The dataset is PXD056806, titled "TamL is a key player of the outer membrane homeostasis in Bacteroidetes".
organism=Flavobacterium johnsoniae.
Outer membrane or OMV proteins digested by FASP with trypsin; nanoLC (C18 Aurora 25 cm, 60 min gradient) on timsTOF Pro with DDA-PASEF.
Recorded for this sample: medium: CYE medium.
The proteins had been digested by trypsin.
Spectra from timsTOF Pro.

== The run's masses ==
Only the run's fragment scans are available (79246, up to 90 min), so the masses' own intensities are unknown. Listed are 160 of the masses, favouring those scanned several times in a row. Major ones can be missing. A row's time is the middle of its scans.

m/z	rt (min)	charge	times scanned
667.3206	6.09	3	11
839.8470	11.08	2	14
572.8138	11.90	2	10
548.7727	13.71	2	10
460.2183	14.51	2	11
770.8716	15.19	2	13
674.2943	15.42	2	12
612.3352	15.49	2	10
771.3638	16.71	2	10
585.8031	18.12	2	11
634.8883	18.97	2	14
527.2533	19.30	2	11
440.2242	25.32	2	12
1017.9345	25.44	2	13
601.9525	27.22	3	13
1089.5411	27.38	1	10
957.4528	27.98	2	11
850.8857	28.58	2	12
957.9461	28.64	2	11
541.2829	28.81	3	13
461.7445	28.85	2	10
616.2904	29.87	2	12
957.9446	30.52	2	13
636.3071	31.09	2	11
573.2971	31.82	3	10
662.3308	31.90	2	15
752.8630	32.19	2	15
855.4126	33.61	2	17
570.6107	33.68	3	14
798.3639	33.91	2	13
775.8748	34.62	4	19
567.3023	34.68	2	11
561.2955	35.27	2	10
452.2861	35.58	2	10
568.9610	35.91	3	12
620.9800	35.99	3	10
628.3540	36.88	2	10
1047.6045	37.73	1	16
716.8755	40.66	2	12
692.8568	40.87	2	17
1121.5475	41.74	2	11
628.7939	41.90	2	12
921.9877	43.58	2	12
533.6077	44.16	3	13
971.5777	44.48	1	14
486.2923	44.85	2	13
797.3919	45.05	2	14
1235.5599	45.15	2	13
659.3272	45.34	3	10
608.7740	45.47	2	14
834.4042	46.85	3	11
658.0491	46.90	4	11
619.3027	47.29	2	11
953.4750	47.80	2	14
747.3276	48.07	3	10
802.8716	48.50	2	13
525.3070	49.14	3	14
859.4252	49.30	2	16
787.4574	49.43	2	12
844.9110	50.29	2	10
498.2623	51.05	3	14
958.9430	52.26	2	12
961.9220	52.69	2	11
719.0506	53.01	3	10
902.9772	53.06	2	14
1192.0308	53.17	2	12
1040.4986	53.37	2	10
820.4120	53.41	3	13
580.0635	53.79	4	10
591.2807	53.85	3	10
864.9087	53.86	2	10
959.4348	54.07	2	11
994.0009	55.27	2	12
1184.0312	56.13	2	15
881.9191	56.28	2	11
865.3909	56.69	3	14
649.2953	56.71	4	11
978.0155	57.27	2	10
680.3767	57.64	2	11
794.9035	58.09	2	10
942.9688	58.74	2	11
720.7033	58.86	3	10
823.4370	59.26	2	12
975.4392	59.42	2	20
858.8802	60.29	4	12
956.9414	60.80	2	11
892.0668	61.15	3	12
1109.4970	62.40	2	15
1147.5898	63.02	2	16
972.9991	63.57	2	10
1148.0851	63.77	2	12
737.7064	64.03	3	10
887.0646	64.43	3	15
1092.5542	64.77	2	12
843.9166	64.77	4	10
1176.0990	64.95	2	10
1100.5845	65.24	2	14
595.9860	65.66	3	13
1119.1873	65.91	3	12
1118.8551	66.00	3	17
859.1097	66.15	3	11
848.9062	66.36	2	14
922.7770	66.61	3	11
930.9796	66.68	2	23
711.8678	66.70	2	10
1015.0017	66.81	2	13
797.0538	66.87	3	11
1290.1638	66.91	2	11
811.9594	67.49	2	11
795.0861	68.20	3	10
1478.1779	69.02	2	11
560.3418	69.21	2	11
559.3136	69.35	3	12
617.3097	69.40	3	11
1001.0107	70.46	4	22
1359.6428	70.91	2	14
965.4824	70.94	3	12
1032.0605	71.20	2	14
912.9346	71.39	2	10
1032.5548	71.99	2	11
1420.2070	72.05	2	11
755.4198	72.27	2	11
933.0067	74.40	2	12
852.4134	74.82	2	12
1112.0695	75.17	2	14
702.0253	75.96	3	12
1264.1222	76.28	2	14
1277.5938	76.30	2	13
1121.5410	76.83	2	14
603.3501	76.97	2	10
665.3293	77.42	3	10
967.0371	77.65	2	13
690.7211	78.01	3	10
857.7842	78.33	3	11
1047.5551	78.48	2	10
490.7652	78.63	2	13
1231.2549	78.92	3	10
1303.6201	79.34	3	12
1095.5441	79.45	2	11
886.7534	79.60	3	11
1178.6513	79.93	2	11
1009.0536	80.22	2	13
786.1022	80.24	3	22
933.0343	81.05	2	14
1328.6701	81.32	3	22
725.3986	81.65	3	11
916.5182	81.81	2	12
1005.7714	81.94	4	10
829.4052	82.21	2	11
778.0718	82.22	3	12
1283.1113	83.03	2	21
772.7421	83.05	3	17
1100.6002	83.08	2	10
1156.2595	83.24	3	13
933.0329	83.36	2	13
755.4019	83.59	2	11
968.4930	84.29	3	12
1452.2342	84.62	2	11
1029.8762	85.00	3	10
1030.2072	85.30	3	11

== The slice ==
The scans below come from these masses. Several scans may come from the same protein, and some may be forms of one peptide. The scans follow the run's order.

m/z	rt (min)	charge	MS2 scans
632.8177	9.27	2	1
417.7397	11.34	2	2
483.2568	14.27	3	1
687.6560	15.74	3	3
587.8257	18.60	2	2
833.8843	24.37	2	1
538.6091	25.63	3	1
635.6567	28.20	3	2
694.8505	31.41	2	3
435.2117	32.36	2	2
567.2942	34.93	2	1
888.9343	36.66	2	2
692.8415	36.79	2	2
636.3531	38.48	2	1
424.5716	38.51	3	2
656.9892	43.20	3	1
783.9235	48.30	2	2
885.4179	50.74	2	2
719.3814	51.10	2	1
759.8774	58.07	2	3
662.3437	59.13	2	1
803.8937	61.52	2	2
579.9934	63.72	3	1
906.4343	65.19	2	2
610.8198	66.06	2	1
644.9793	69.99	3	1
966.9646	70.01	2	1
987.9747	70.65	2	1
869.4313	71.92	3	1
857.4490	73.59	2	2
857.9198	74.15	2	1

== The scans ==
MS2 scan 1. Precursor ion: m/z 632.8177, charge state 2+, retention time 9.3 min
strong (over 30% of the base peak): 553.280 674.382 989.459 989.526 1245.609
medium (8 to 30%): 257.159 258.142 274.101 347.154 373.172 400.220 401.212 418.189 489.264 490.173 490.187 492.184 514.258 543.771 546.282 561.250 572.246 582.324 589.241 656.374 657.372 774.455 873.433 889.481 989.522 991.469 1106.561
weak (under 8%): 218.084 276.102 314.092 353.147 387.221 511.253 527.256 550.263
Peptide matches: unassigned

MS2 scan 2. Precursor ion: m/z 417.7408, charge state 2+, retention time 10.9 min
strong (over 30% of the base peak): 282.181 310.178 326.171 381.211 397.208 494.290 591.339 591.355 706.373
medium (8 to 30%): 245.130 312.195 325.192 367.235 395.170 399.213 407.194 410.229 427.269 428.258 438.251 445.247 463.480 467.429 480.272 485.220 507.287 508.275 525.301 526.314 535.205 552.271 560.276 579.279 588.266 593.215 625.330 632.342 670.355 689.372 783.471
Peptide matches:
1. KDPIAYK [almost certain, 99%]
From: DUF3857 domain-containing protein (SAMN05444388_101365, A0A1M5GDM5)
Fragment ions: {"310.178": "y2", "381.211": "y3", "494.290": "y4", "591.355": "y5", "706.373": "y6", "525.301": "b5", "507.287": "b5-H2O", "508.275": "b5-NH3", "670.355": "b6-H2O", "282.181": "int PIA", "326.171": "int DPI", "397.208": "int DPIA"}

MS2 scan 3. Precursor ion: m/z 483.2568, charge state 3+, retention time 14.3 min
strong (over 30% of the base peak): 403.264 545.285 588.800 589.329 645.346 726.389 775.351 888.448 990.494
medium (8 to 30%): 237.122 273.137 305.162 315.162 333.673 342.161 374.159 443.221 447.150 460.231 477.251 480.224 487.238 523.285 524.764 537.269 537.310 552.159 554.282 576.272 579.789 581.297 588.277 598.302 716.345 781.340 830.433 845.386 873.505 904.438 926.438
Peptide matches:
1. GTLSVTYHADKQK [almost certain, 99%]
From: Hypothetical lipoprotein (Fjoh_1342, A5FK97)
Fragment ions: {"403.264": "y3", "589.329": "y5", "726.389": "y6", "990.494": "y8", "545.285": "y9²⁺", "588.800": "y10²⁺", "645.346": "y11²⁺", "487.238": "y8-NH3²⁺", "579.789": "y10-H2O²⁺", "477.251": "precursor-H2O³⁺", "315.162": "int ADK", "443.221": "int ADKQ"}

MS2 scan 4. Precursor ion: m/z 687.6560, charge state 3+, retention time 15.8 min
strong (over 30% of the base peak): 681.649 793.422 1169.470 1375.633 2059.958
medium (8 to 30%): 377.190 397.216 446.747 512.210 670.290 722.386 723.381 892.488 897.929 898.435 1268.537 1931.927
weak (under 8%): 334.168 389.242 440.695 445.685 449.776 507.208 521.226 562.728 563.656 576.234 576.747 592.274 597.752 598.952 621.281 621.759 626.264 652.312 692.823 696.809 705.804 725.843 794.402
Peptide matches:
1. EHKSEENADEVAAFDNKK [highly likely, 90%]
From: Chromosome segregation protein (SAMN05444388_105335, A0A1M5PDV7)
Fragment ions: {"722.386": "y6", "793.422": "y7", "397.216": "y7²⁺", "892.488": "y8", "446.747": "y8²⁺", "725.843": "y13²⁺", "897.929": "y16²⁺", "598.952": "y16³⁺", "1169.470": "b10", "1268.537": "b11", "670.290": "b12²⁺", "705.804": "b13²⁺", "652.312": "y12-H2O²⁺", "377.190": "b3-H2O", "576.234": "b10-H2O²⁺", "626.264": "b11-NH3²⁺", "696.809": "b13-H2O²⁺", "681.649": "precursor-H2O³⁺", "898.435": "y16²⁺ iso1"}

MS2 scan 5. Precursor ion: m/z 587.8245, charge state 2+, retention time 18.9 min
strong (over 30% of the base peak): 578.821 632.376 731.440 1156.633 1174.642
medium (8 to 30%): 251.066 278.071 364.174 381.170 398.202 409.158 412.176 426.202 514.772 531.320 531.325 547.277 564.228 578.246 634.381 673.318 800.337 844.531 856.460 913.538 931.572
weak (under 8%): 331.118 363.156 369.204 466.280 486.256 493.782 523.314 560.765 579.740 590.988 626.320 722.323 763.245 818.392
Peptide matches:
1. ENSIVTEVRK [almost certain, 99%]
From: Chromosome segregation protein (SAMN05444388_105335, A0A1M5PDV7)
Fragment ions: {"531.325": "y4", "632.376": "y5", "731.440": "y6", "844.531": "y7", "931.572": "y8", "466.280": "y8²⁺", "331.118": "b3", "514.772": "b9²⁺", "913.538": "y8-H2O", "426.202": "b4-H2O", "626.320": "b6-H2O", "578.821": "precursor-H2O²⁺", "1174.642": "precursor"}

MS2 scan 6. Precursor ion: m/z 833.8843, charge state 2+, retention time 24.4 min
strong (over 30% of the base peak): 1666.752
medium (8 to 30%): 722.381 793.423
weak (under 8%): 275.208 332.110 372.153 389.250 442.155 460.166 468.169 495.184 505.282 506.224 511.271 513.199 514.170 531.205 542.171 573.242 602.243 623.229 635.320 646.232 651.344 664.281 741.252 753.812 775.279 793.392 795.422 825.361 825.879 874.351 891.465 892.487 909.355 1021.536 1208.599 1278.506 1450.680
Relative to scan 4, the neutral mass is about 394.19 Da lighter. Recurring here: that scan's y6, y7 and y8. Moved by the same mass: that scan's b10 to 775.279 (b7 here), b11 to 874.351 (b8 here).
Peptide matches:
1. SEENADEVAAFDNKK [almost certain, 99%]
From: Chromosome segregation protein (SAMN05444388_105335, A0A1M5PDV7)
Fragment ions: {"275.208": "y2", "389.250": "y3", "651.344": "y5", "722.381": "y6", "793.423": "y7", "892.487": "y8", "1021.536": "y9", "511.271": "y9²⁺", "1450.680": "y13", "460.166": "b4", "531.205": "b5", "646.232": "b6", "775.279": "b7", "874.351": "b8", "1278.506": "b12", "442.155": "b4-H2O", "513.199": "b5-H2O", "514.170": "b5-NH3", "825.361": "precursor-NH3²⁺", "1666.752": "precursor"}

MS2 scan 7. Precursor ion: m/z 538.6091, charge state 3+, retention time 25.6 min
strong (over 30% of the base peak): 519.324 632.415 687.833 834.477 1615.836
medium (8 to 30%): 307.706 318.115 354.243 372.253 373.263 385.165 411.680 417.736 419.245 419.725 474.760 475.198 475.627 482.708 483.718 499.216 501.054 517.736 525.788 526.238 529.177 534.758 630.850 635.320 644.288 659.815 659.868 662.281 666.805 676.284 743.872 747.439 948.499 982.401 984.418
Peptide matches:
1. TKDGYTNSDIFKPK [almost certain, 99%]
From: Hypothetical lipoprotein (Fjoh_1342, A5FK97)
Fragment ions: {"372.253": "y3", "519.324": "y4", "632.415": "y5", "747.439": "y6", "834.477": "y7", "417.736": "y7²⁺", "948.499": "y8", "474.760": "y8²⁺", "635.320": "y11²⁺", "982.401": "b9", "385.165": "b4-NH3", "482.708": "b9-H2O²⁺"}

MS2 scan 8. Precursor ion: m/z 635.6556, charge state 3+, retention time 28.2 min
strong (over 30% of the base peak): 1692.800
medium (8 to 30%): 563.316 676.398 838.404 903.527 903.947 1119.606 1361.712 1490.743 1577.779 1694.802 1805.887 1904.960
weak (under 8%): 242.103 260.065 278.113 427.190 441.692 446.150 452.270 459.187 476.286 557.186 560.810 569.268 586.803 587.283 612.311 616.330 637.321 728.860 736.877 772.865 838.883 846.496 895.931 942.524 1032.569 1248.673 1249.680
Peptide matches:
1. VLDSENQSEGGILSSNKK [almost certain, 99%]
From: DUF3857 domain-containing protein (SAMN05444388_101365, A0A1M5GDM5)
Fragment ions: {"476.286": "y4", "563.316": "y5", "676.398": "y6", "846.496": "y8", "903.527": "y9", "452.270": "y9²⁺", "1032.569": "y10", "1119.606": "y11", "1361.712": "y13", "1490.743": "y14", "1577.779": "y15", "1692.800": "y16", "1805.887": "y17", "736.877": "y14-H2O²⁺", "838.404": "y16-NH3²⁺", "1904.960": "precursor", "446.150": "int DSEN", "459.187": "int SENQ"}

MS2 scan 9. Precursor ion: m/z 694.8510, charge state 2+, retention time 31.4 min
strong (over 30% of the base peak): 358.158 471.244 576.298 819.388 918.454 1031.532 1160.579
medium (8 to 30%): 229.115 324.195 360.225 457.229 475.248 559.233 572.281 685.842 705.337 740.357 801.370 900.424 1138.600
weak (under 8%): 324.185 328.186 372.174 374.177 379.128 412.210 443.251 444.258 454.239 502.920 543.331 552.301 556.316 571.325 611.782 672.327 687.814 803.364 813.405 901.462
Peptide matches:
1. VEELVNETDVNK [almost certain, 99%]
From: Chromosome segregation protein (SAMN05444388_105335, A0A1M5PDV7)
Fragment ions: {"360.225": "y3", "475.248": "y4", "576.298": "y5", "705.337": "y6", "819.388": "y7", "918.454": "y8", "1031.532": "y9", "1160.579": "y10", "229.115": "b2", "358.158": "b3", "471.244": "b4", "813.405": "b7", "801.370": "y7-H2O", "900.424": "y8-H2O", "572.281": "y10-NH3²⁺", "552.301": "b5-H2O", "443.251": "a4", "685.842": "precursor-H2O²⁺", "372.174": "int EEL"}

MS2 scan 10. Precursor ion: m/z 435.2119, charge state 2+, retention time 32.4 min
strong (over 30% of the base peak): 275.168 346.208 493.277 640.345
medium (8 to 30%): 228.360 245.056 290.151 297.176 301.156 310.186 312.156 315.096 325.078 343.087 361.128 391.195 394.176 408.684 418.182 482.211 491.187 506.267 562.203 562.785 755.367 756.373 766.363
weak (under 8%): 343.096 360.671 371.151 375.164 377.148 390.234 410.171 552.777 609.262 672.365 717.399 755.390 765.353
Peptide matches:
1. NDFFAAGK [almost certain, 99%]
From: Chromosome segregation protein (SAMN05444388_105335, A0A1M5PDV7)
Fragment ions: {"275.168": "y3", "346.208": "y4", "493.277": "y5", "640.345": "y6", "755.367": "y7", "377.148": "b3", "290.151": "int FAA", "410.171": "int DFF"}

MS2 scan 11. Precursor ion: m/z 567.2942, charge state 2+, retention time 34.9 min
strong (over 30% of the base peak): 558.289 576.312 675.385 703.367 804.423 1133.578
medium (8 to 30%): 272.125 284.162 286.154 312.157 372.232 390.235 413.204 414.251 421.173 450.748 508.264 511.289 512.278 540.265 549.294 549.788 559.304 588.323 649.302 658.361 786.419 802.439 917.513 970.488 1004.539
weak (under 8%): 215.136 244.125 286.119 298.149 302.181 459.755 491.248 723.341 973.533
Peptide matches:
1. ESLEVWKDK [almost certain, 99%]
From: Chromosome segregation protein (SAMN05444388_105335, A0A1M5PDV7)
Fragment ions: {"390.235": "y3", "576.312": "y4", "675.385": "y5", "804.423": "y6", "917.513": "y7", "1004.539": "y8", "244.125": "y2-H2O", "658.361": "y5-NH3", "786.419": "y6-H2O", "450.748": "y7-NH3²⁺", "312.157": "b3-H2O", "540.265": "b5-H2O", "558.289": "precursor-H2O²⁺", "1133.578": "precursor", "286.154": "int VW", "414.251": "int VWK"}

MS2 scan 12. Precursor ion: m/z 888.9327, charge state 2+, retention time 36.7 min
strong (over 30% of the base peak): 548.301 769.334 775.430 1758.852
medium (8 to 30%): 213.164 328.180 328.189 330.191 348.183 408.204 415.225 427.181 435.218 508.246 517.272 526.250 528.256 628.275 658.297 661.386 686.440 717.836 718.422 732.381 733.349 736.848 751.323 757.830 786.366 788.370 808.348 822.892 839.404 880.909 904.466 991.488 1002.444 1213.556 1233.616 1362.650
Relative to scan 8, this peptide measures about 128.09 Da lighter. Shifted by that mass: that scan's y4 to 348.183 (y3 here), y5 to 435.218 (y4 here), y6 to 548.301 (y5 here), y9 to 775.430 (y8 here), y10 to 904.466 (y9 here).
Peptide matches:
1. VLDSENQSEGGILSSNK [almost certain, 99%]
From: DUF3857 domain-containing protein (SAMN05444388_101365, A0A1M5GDM5)
Fragment ions: {"348.183": "y3", "435.218": "y4", "548.301": "y5", "661.386": "y6", "718.422": "y7", "775.430": "y8", "904.466": "y9", "991.488": "y10", "1233.616": "y12", "1362.650": "y13", "839.404": "y16²⁺", "213.164": "b2", "328.189": "b3", "415.225": "b4", "658.297": "b6", "786.366": "b7", "1002.444": "b9", "526.250": "b5-H2O", "769.334": "b7-NH3"}

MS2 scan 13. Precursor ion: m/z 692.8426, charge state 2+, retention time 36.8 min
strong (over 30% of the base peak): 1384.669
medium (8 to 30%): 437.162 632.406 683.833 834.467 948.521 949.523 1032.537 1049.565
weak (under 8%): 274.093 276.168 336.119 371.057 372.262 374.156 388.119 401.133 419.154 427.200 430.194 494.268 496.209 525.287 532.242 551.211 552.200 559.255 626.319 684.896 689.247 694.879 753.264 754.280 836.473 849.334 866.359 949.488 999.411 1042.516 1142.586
Compared with scan 7, the neutral mass is about 229.13 Da lighter. Shared peaks include scan 7's y3, y5 and y7. Shifted by that mass: that scan's b9 to 753.264 (b7 here).
Peptide matches:
1. DGYTNSDIFKPK [almost certain, 99%]
From: Hypothetical lipoprotein (Fjoh_1342, A5FK97)
Fragment ions: {"372.262": "y3", "632.406": "y5", "834.467": "y7", "948.521": "y8", "1049.565": "y9", "525.287": "y9²⁺", "336.119": "b3", "437.162": "b4", "551.211": "b5", "753.264": "b7", "866.359": "b8", "1032.537": "y9-NH3", "626.319": "y11-H2O²⁺", "419.154": "b4-H2O", "849.334": "b8-NH3", "683.833": "precursor-H2O²⁺", "1384.669": "precursor", "430.194": "int NSDI"}

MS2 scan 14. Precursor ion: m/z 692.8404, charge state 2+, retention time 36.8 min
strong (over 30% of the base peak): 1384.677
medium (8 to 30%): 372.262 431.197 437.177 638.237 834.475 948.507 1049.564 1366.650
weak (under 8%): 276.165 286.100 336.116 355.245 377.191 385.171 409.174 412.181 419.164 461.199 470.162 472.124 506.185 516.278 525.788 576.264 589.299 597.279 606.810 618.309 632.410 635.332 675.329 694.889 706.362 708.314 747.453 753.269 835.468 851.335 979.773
The same precursor as scan 13 and at about the same time. The peaks in common include scan 13's b3, b7, y3, y5, y7, y8 and y9.
Peptide matches:
1. DGYTNSDIFKPK [almost certain, 99%]
From: Hypothetical lipoprotein (Fjoh_1342, A5FK97)
Fragment ions: {"372.262": "y3", "632.410": "y5", "747.453": "y6", "834.475": "y7", "948.507": "y8", "1049.564": "y9", "606.810": "y10²⁺", "635.332": "y11²⁺", "336.116": "b3", "638.237": "b6", "753.269": "b7", "516.278": "y9-H2O²⁺", "419.164": "b4-H2O", "1384.677": "precursor"}

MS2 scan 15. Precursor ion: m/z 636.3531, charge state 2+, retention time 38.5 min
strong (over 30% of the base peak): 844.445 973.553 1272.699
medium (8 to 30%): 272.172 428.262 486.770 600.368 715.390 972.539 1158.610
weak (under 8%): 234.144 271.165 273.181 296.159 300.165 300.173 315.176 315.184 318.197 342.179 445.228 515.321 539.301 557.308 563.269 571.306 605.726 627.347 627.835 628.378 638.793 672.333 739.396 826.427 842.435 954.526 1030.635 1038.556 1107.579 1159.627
Peptide matches:
1. IWKEDIGPVSK [about even, 50%]
2. LWKEDIGPVSK [about even, 50%]
From: Chromosome segregation protein (SAMN05444388_105335, A0A1M5PDV7)
Fragment ions (best match): {"234.144": "y2", "600.368": "y6", "715.390": "y7", "844.445": "y8", "972.539": "y9", "486.770": "y9²⁺", "1158.610": "y10", "300.173": "b2", "428.262": "b3", "557.308": "b4", "672.333": "b5", "842.435": "b7", "1038.556": "b9", "826.427": "y8-H2O", "954.526": "y9-H2O", "539.301": "b4-H2O", "1107.579": "b10-H2O", "272.172": "a2", "627.347": "precursor-H2O²⁺", "627.835": "precursor-NH3²⁺"}

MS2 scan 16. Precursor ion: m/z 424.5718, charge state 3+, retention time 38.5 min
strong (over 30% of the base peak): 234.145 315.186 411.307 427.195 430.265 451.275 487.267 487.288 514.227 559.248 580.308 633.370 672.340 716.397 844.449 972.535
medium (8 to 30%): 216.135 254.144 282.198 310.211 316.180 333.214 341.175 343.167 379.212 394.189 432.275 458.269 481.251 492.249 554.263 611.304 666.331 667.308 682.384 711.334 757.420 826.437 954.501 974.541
Peptide matches:
1. IWKEDIGPVSK [about even, 50%]
2. LWKEDIGPVSK [about even, 50%]
From: Chromosome segregation protein (SAMN05444388_105335, A0A1M5PDV7)
Fragment ions (best match): {"234.145": "y2", "333.214": "y3", "430.265": "y4", "487.288": "y5", "844.449": "y8", "972.535": "y9", "672.340": "b5", "216.135": "y2-H2O", "826.437": "y8-H2O", "559.248": "int WKED"}

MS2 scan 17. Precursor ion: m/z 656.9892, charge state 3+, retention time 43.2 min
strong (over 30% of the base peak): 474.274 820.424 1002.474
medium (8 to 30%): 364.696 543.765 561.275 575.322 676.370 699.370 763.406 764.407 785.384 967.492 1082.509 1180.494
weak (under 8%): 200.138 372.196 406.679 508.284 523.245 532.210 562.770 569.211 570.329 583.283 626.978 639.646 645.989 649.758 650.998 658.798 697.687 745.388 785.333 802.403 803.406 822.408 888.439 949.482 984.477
Peptide matches:
1. AKELQESTDFGSTTPVMK [almost certain, 99%]
From: Chromosome segregation protein (SAMN05444388_105335, A0A1M5PDV7)
Fragment ions: {"474.274": "y4", "575.322": "y5", "676.370": "y6", "763.406": "y7", "820.424": "y8", "967.492": "y9", "1082.509": "y10", "200.138": "b2", "570.329": "b5", "699.370": "b6", "1002.474": "b9", "745.388": "y7-H2O", "802.403": "y8-H2O", "803.406": "y8-NH3", "583.283": "y11-H2O²⁺", "984.477": "b9-H2O", "650.998": "precursor-H2O³⁺"}

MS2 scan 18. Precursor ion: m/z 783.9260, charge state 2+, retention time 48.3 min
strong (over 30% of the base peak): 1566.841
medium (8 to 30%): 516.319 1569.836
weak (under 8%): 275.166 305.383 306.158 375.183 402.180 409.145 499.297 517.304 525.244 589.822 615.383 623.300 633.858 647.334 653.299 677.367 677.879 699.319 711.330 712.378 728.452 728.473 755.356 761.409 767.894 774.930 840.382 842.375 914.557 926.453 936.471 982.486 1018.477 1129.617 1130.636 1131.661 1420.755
Peptide matches:
1. VNSHSQWLVQIQK [almost certain, 99%]
From: Chromosome segregation protein (SAMN05444388_105335, A0A1M5PDV7)
Fragment ions: {"275.166": "y2", "516.319": "y4", "615.383": "y5", "728.473": "y6", "914.557": "y7", "1129.617": "y9", "633.858": "y10²⁺", "677.367": "y11²⁺", "525.244": "b5", "653.299": "b6", "1420.755": "b12", "499.297": "y4-NH3", "774.930": "precursor-H2O²⁺", "1566.841": "precursor", "402.180": "int SQW"}

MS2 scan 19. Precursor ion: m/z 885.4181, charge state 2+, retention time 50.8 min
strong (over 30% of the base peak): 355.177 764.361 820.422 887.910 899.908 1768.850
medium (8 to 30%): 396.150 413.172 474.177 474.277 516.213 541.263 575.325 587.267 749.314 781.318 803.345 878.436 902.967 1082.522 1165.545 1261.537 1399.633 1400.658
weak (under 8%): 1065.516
Compared with scan 17, the neutral mass is about 199.12 Da lighter. Shared peaks include that scan's y4, y5, y8 and y10. Shifted by that mass: that scan's b9 to 803.345 (b7 here).
Peptide matches:
1. ELQESTDFGSTTPVMK [almost certain, 99%]
From: Chromosome segregation protein (SAMN05444388_105335, A0A1M5PDV7)
Fragment ions: {"474.277": "y4", "575.325": "y5", "820.422": "y8", "1082.522": "y10", "1399.633": "y13", "764.361": "y14²⁺", "587.267": "b5", "803.345": "b7", "1165.545": "y11-H2O"}

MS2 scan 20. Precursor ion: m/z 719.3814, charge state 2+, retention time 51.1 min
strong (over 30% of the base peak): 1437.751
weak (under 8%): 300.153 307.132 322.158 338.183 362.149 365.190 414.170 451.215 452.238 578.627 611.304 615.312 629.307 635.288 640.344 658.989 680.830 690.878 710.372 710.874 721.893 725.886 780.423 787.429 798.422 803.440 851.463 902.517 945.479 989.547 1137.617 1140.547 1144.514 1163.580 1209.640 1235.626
Peptide matches:
1. VEALRNDFFAAGK [highly likely, 90%]
From: Chromosome segregation protein (SAMN05444388_105335, A0A1M5PDV7)
Fragment ions: {"640.344": "y6", "1209.640": "y11", "300.153": "b3", "798.422": "b7", "945.479": "b8", "1163.580": "b10", "710.372": "precursor-H2O²⁺", "710.874": "precursor-NH3²⁺", "1437.751": "precursor"}

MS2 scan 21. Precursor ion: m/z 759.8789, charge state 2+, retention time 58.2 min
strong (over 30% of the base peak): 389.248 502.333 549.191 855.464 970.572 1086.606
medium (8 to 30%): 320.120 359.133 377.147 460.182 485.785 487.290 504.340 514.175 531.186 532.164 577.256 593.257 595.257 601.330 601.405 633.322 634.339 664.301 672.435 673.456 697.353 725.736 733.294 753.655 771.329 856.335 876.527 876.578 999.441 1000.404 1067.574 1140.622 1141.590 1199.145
Peptide matches:
1. DGFNDPNSAVILTR [highly likely, 90%]
From: Hypothetical lipoprotein (Fjoh_1342, A5FK97)
Fragment ions: {"389.248": "y3", "502.333": "y4", "601.405": "y5", "672.435": "y6", "970.572": "y9", "485.785": "y9²⁺", "320.120": "b3", "549.191": "b5", "1067.574": "y10-H2O", "531.186": "b5-H2O", "532.164": "b5-NH3", "1000.404": "b10-NH3"}

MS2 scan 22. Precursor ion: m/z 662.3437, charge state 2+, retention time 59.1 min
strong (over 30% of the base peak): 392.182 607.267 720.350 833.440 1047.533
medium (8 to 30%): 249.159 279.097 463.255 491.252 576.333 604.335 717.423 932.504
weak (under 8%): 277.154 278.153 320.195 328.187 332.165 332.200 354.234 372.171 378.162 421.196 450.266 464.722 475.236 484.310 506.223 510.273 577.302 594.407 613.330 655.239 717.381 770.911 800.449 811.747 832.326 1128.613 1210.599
Peptide matches:
1. LYDVLITEDSR [almost certain, 99%]
From: DUF3857 domain-containing protein (SAMN05444388_101365, A0A1M5GDM5)
Fragment ions: {"506.223": "y4", "607.267": "y5", "720.350": "y6", "833.440": "y7", "932.504": "y8", "1047.533": "y9", "1210.599": "y10", "277.154": "b2", "392.182": "b3", "491.252": "b4", "604.335": "b5", "717.423": "b6", "800.449": "b7-H2O", "249.159": "a2", "463.255": "a4", "279.097": "int YD", "328.187": "int DVL"}

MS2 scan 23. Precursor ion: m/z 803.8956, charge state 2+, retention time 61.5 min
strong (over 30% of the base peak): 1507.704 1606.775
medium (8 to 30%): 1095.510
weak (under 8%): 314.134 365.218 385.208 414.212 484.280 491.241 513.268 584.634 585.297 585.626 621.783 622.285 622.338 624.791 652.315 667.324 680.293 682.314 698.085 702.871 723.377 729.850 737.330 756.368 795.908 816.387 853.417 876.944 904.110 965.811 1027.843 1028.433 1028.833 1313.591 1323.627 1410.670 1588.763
Peptide matches:
1. VPSEVNEETWAAFK [almost certain, 99%]
From: Chromosome segregation protein (SAMN05444388_105335, A0A1M5PDV7)
Fragment ions: {"365.218": "y3", "622.338": "y5", "723.377": "y6", "491.241": "y8²⁺", "1095.510": "y9", "1323.627": "y11", "1410.670": "y12", "1507.704": "y13", "1313.591": "b12", "1606.775": "precursor", "314.134": "int PSE"}

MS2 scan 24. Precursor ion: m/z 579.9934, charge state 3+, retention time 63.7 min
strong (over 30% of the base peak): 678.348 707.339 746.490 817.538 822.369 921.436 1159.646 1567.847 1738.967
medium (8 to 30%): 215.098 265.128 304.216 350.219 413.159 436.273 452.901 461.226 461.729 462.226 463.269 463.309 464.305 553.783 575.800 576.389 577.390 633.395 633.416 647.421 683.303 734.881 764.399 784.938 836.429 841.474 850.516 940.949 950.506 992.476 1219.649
Peptide matches:
1. GIVLHLLAVDDEGKMK [almost certain, 99%]
From: Hypothetical lipoprotein (Fjoh_1342, A5FK97)
Fragment ions: {"463.269": "y4", "707.339": "y6", "822.369": "y7", "921.436": "y8", "461.226": "y8²⁺", "992.476": "y9", "678.348": "y12²⁺", "734.881": "y13²⁺", "1567.847": "y14", "633.416": "b6", "746.490": "b7", "817.538": "b8", "350.219": "int VLH", "461.729": "y8²⁺ iso1"}

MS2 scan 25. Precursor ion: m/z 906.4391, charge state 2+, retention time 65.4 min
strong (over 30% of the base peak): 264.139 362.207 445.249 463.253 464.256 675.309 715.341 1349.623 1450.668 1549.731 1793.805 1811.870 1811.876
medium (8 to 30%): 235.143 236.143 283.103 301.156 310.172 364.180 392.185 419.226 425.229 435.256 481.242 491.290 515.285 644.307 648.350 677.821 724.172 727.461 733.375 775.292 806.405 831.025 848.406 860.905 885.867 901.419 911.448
Peptide matches:
1. VYVTPSTYWAYGNYK [almost certain, 99%]
From: DUF3857 domain-containing protein (SAMN05444388_101365, A0A1M5GDM5)
Fragment ions: {"310.172": "y2", "481.242": "y4", "644.307": "y5", "715.341": "y6", "901.419": "y7", "1349.623": "y11", "675.309": "y11²⁺", "1450.668": "y12", "1549.731": "y13", "362.207": "b3", "463.253": "b4", "911.448": "b8", "445.249": "b4-H2O", "235.143": "a2", "435.256": "a4", "1811.870": "precursor"}

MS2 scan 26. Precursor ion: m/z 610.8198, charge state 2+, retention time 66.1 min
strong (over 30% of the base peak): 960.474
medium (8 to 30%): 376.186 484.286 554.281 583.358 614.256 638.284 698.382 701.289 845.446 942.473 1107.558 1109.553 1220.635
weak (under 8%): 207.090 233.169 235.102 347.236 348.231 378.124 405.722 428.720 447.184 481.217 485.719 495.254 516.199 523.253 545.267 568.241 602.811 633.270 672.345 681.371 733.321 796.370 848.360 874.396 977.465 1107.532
Peptide matches:
1. LFDFDVHSLK [almost certain, 99%]
From: Hypothetical lipoprotein (Fjoh_1342, A5FK97)
Fragment ions: {"347.236": "y3", "484.286": "y4", "583.358": "y5", "698.382": "y6", "845.446": "y7", "960.474": "y8", "1107.558": "y9", "554.281": "y9²⁺", "376.186": "b3", "523.253": "b4", "638.284": "b5", "874.396": "b7", "481.217": "b8²⁺", "942.473": "y8-H2O", "545.267": "y9-H2O²⁺", "233.169": "a2", "1220.635": "precursor"}

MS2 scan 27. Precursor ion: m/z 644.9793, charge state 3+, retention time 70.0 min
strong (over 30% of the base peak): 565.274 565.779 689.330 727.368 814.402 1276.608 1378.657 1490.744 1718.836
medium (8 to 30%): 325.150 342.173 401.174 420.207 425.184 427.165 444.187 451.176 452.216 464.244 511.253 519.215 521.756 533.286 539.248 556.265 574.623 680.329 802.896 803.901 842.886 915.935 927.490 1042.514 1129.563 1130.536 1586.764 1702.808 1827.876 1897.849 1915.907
Peptide matches:
1. DVNNITFSDLSGHLNMR [almost certain, 99%]
From: Hypothetical lipoprotein (Fjoh_1342, A5FK97)
Fragment ions: {"420.207": "y3", "533.286": "y4", "727.368": "y6", "814.402": "y7", "927.490": "y8", "464.244": "y8²⁺", "1042.514": "y9", "521.756": "y9²⁺", "1129.563": "y10", "565.274": "y10²⁺", "1276.608": "y11", "689.330": "y12²⁺", "1490.744": "y13", "802.896": "y14²⁺", "1718.836": "y15", "556.265": "b5", "680.329": "y12-H2O²⁺", "1586.764": "y14-H2O", "425.184": "b4-H2O", "539.248": "b5-NH3", "565.779": "y10²⁺ iso1"}

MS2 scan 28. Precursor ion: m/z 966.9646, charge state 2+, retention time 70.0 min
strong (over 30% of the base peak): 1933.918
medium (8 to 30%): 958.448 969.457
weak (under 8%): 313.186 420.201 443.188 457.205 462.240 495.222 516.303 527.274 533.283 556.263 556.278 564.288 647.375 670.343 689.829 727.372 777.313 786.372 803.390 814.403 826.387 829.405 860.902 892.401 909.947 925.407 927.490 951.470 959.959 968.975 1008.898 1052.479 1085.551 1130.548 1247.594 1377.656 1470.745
Same neutral mass as scan 27, at another charge and at about the same time. Shared peaks include that scan's b5, y3, y4, y6, y7 and y8.
Peptide matches:
1. DVNNITFSDLSGHLNMR [almost certain, 99%]
From: Hypothetical lipoprotein (Fjoh_1342, A5FK97)
Fragment ions: {"420.201": "y3", "533.283": "y4", "670.343": "y5", "727.372": "y6", "814.403": "y7", "927.490": "y8", "1377.656": "y12", "443.188": "b4", "556.278": "b5", "556.263": "y10-H2O²⁺", "786.372": "b7-H2O", "958.448": "precursor-NH3²⁺"}

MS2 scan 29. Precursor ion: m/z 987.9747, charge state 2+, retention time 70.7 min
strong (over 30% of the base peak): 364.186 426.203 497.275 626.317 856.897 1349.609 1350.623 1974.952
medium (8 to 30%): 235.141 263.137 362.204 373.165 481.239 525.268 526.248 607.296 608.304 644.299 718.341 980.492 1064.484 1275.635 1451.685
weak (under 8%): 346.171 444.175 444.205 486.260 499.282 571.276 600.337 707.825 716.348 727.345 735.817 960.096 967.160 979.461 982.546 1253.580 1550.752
Relative to scan 25, the neutral mass is about 163.07 Da heavier. Shared peaks include that scan's y4, y5 and y11. Moved by the same mass: scan 25's b3 to 525.268 (b4 here), b4 to 626.317 (b5 here), y7 to 1064.484 (y8 here).
Peptide matches:
1. YVYVTPSTYWAYGNYK [highly likely, 90%]
From: DUF3857 domain-containing protein (SAMN05444388_101365, A0A1M5GDM5)
Fragment ions: {"481.239": "y4", "644.299": "y5", "1064.484": "y8", "1349.609": "y11", "856.897": "y14²⁺", "263.137": "b2", "426.203": "b3", "525.268": "b4", "626.317": "b5", "608.304": "b5-H2O", "235.141": "a2", "497.275": "a4", "979.461": "precursor-NH3²⁺", "362.204": "int VYV", "364.186": "int YVT", "1350.623": "y11 iso1"}

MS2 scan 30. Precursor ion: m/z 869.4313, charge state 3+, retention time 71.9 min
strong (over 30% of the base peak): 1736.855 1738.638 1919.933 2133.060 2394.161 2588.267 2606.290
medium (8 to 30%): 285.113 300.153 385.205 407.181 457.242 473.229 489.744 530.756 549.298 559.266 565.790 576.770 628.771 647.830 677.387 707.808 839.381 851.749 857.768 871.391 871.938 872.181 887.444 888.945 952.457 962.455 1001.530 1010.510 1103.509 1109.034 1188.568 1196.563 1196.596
Peptide matches:
1. LTSTANVSGFINSQGELITNSMHGK [about even, 60%]
From: Hypothetical lipoprotein (Fjoh_1342, A5FK97), if the peptide is right
Fragment ions: {"559.266": "y5", "887.444": "y8", "1919.933": "y18", "2133.060": "y20", "1196.596": "y23²⁺", "385.205": "b4-H2O", "1188.568": "b12-NH3", "2606.290": "precursor"}

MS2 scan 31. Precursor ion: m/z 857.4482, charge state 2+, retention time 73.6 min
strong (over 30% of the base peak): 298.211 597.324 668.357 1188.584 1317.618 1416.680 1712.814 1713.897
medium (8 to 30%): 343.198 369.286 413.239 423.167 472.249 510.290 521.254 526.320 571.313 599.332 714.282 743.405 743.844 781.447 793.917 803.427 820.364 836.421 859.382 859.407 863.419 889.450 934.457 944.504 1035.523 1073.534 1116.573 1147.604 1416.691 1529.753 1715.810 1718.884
Peptide matches:
1. IAIVEDEYLASSYLK [almost certain, 99%]
From: DNA-binding response regulator (BKM63_22625, A0A1J7BLT8)
Fragment ions: {"510.290": "y4", "597.324": "y5", "668.357": "y6", "781.447": "y7", "944.504": "y8", "1073.534": "y9", "1188.584": "y10", "1317.618": "y11", "1416.691": "y12", "1529.753": "y13", "298.211": "b3", "526.320": "b5", "1713.897": "precursor", "413.239": "int AIVE"}

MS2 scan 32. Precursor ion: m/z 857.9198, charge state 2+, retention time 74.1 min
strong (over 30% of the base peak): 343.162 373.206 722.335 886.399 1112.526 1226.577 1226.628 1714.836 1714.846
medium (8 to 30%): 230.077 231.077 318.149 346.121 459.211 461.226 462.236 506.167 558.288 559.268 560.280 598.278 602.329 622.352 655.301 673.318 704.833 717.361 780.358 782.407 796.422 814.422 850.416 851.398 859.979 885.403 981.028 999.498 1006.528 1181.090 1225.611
Peptide matches:
1. IDNFLNLYYDAPEK [almost certain, 99%]
From: Hypothetical lipoprotein (Fjoh_1342, A5FK97)
Fragment ions: {"373.206": "y3", "559.268": "y5", "722.335": "y6", "885.403": "y7", "1112.526": "y9", "1225.611": "y10", "343.162": "b3", "717.361": "b6", "1714.836": "precursor"}

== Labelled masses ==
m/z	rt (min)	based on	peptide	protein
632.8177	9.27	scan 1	unassigned	-
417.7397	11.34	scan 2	KDPIAYK	DUF3857 domain-containing protein (A0A1M5GDM5)
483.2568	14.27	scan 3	GTLSVTYHADKQK	Hypothetical lipoprotein (A5FK97)
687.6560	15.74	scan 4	EHKSEENADEVAAFDNKK	Chromosome segregation protein (A0A1M5PDV7)
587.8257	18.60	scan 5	ENSIVTEVRK	Chromosome segregation protein (A0A1M5PDV7)
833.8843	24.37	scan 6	SEENADEVAAFDNKK	Chromosome segregation protein (A0A1M5PDV7)
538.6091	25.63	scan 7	TKDGYTNSDIFKPK	Hypothetical lipoprotein (A5FK97)
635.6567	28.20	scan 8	VLDSENQSEGGILSSNKK	DUF3857 domain-containing protein (A0A1M5GDM5)
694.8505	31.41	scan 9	VEELVNETDVNK	Chromosome segregation protein (A0A1M5PDV7)
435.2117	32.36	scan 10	NDFFAAGK	Chromosome segregation protein (A0A1M5PDV7)
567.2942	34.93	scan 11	ESLEVWKDK	Chromosome segregation protein (A0A1M5PDV7)
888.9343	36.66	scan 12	VLDSENQSEGGILSSNK	DUF3857 domain-containing protein (A0A1M5GDM5)
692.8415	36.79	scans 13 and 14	DGYTNSDIFKPK	Hypothetical lipoprotein (A5FK97)
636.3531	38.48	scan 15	IWKEDIGPVSK (I or L uncertain)	Chromosome segregation protein (A0A1M5PDV7)
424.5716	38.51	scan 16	IWKEDIGPVSK (I or L uncertain)	Chromosome segregation protein (A0A1M5PDV7)
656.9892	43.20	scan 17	AKELQESTDFGSTTPVMK	Chromosome segregation protein (A0A1M5PDV7)
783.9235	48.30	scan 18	VNSHSQWLVQIQK	Chromosome segregation protein (A0A1M5PDV7)
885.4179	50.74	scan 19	ELQESTDFGSTTPVMK	Chromosome segregation protein (A0A1M5PDV7)
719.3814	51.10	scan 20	VEALRNDFFAAGK	Chromosome segregation protein (A0A1M5PDV7)
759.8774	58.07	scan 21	DGFNDPNSAVILTR	Hypothetical lipoprotein (A5FK97)
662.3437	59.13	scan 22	LYDVLITEDSR	DUF3857 domain-containing protein (A0A1M5GDM5)
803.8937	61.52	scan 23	VPSEVNEETWAAFK	Chromosome segregation protein (A0A1M5PDV7)
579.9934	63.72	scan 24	GIVLHLLAVDDEGKMK	Hypothetical lipoprotein (A5FK97)
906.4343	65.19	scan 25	VYVTPSTYWAYGNYK	DUF3857 domain-containing protein (A0A1M5GDM5)
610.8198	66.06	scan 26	LFDFDVHSLK	Hypothetical lipoprotein (A5FK97)
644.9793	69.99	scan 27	DVNNITFSDLSGHLNMR	Hypothetical lipoprotein (A5FK97)
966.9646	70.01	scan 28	DVNNITFSDLSGHLNMR	Hypothetical lipoprotein (A5FK97)
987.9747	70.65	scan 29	YVYVTPSTYWAYGNYK	DUF3857 domain-containing protein (A0A1M5GDM5)
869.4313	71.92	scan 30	LTSTANVSGFINSQGELITNSMHGK (uncertain)	Hypothetical lipoprotein (A5FK97), if the peptide is right
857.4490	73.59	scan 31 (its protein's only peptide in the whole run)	IAIVEDEYLASSYLK	DNA-binding response regulator (A0A1J7BLT8) (rests on one peptide)
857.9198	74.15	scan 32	IDNFLNLYYDAPEK	Hypothetical lipoprotein (A5FK97)

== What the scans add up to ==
- Scans 2, 8, 12, 22, 25 and 29: 6 peptides of DUF3857 domain-containing protein (SAMN05444388_101365, A0A1M5GDM5). These scans cover residues 118-135, 145-155, 172-187 and 195-201 of its 673 residues.
- Scans 3, 7, 13, 14, 21, 24, 26, 27, 28 and 32: 8 peptides of Hypothetical lipoprotein (Fjoh_1342, A5FK97). These scans cover residues 143-156, 191-200, 240-252, 369-382, 510-523, 721-737 and 797-812 of its 820 residues. Scan 30 may belong here too.
- Scans 4, 5, 6, 9, 10, 11, 15, 16, 17, 18, 19, 20 and 23: 12 peptides of Chromosome segregation protein (SAMN05444388_105335, A0A1M5PDV7). These scans cover residues 272-283, 294-304, 358-397, 432-449, 486-503, 625-634 and 641-649 of its 659 residues.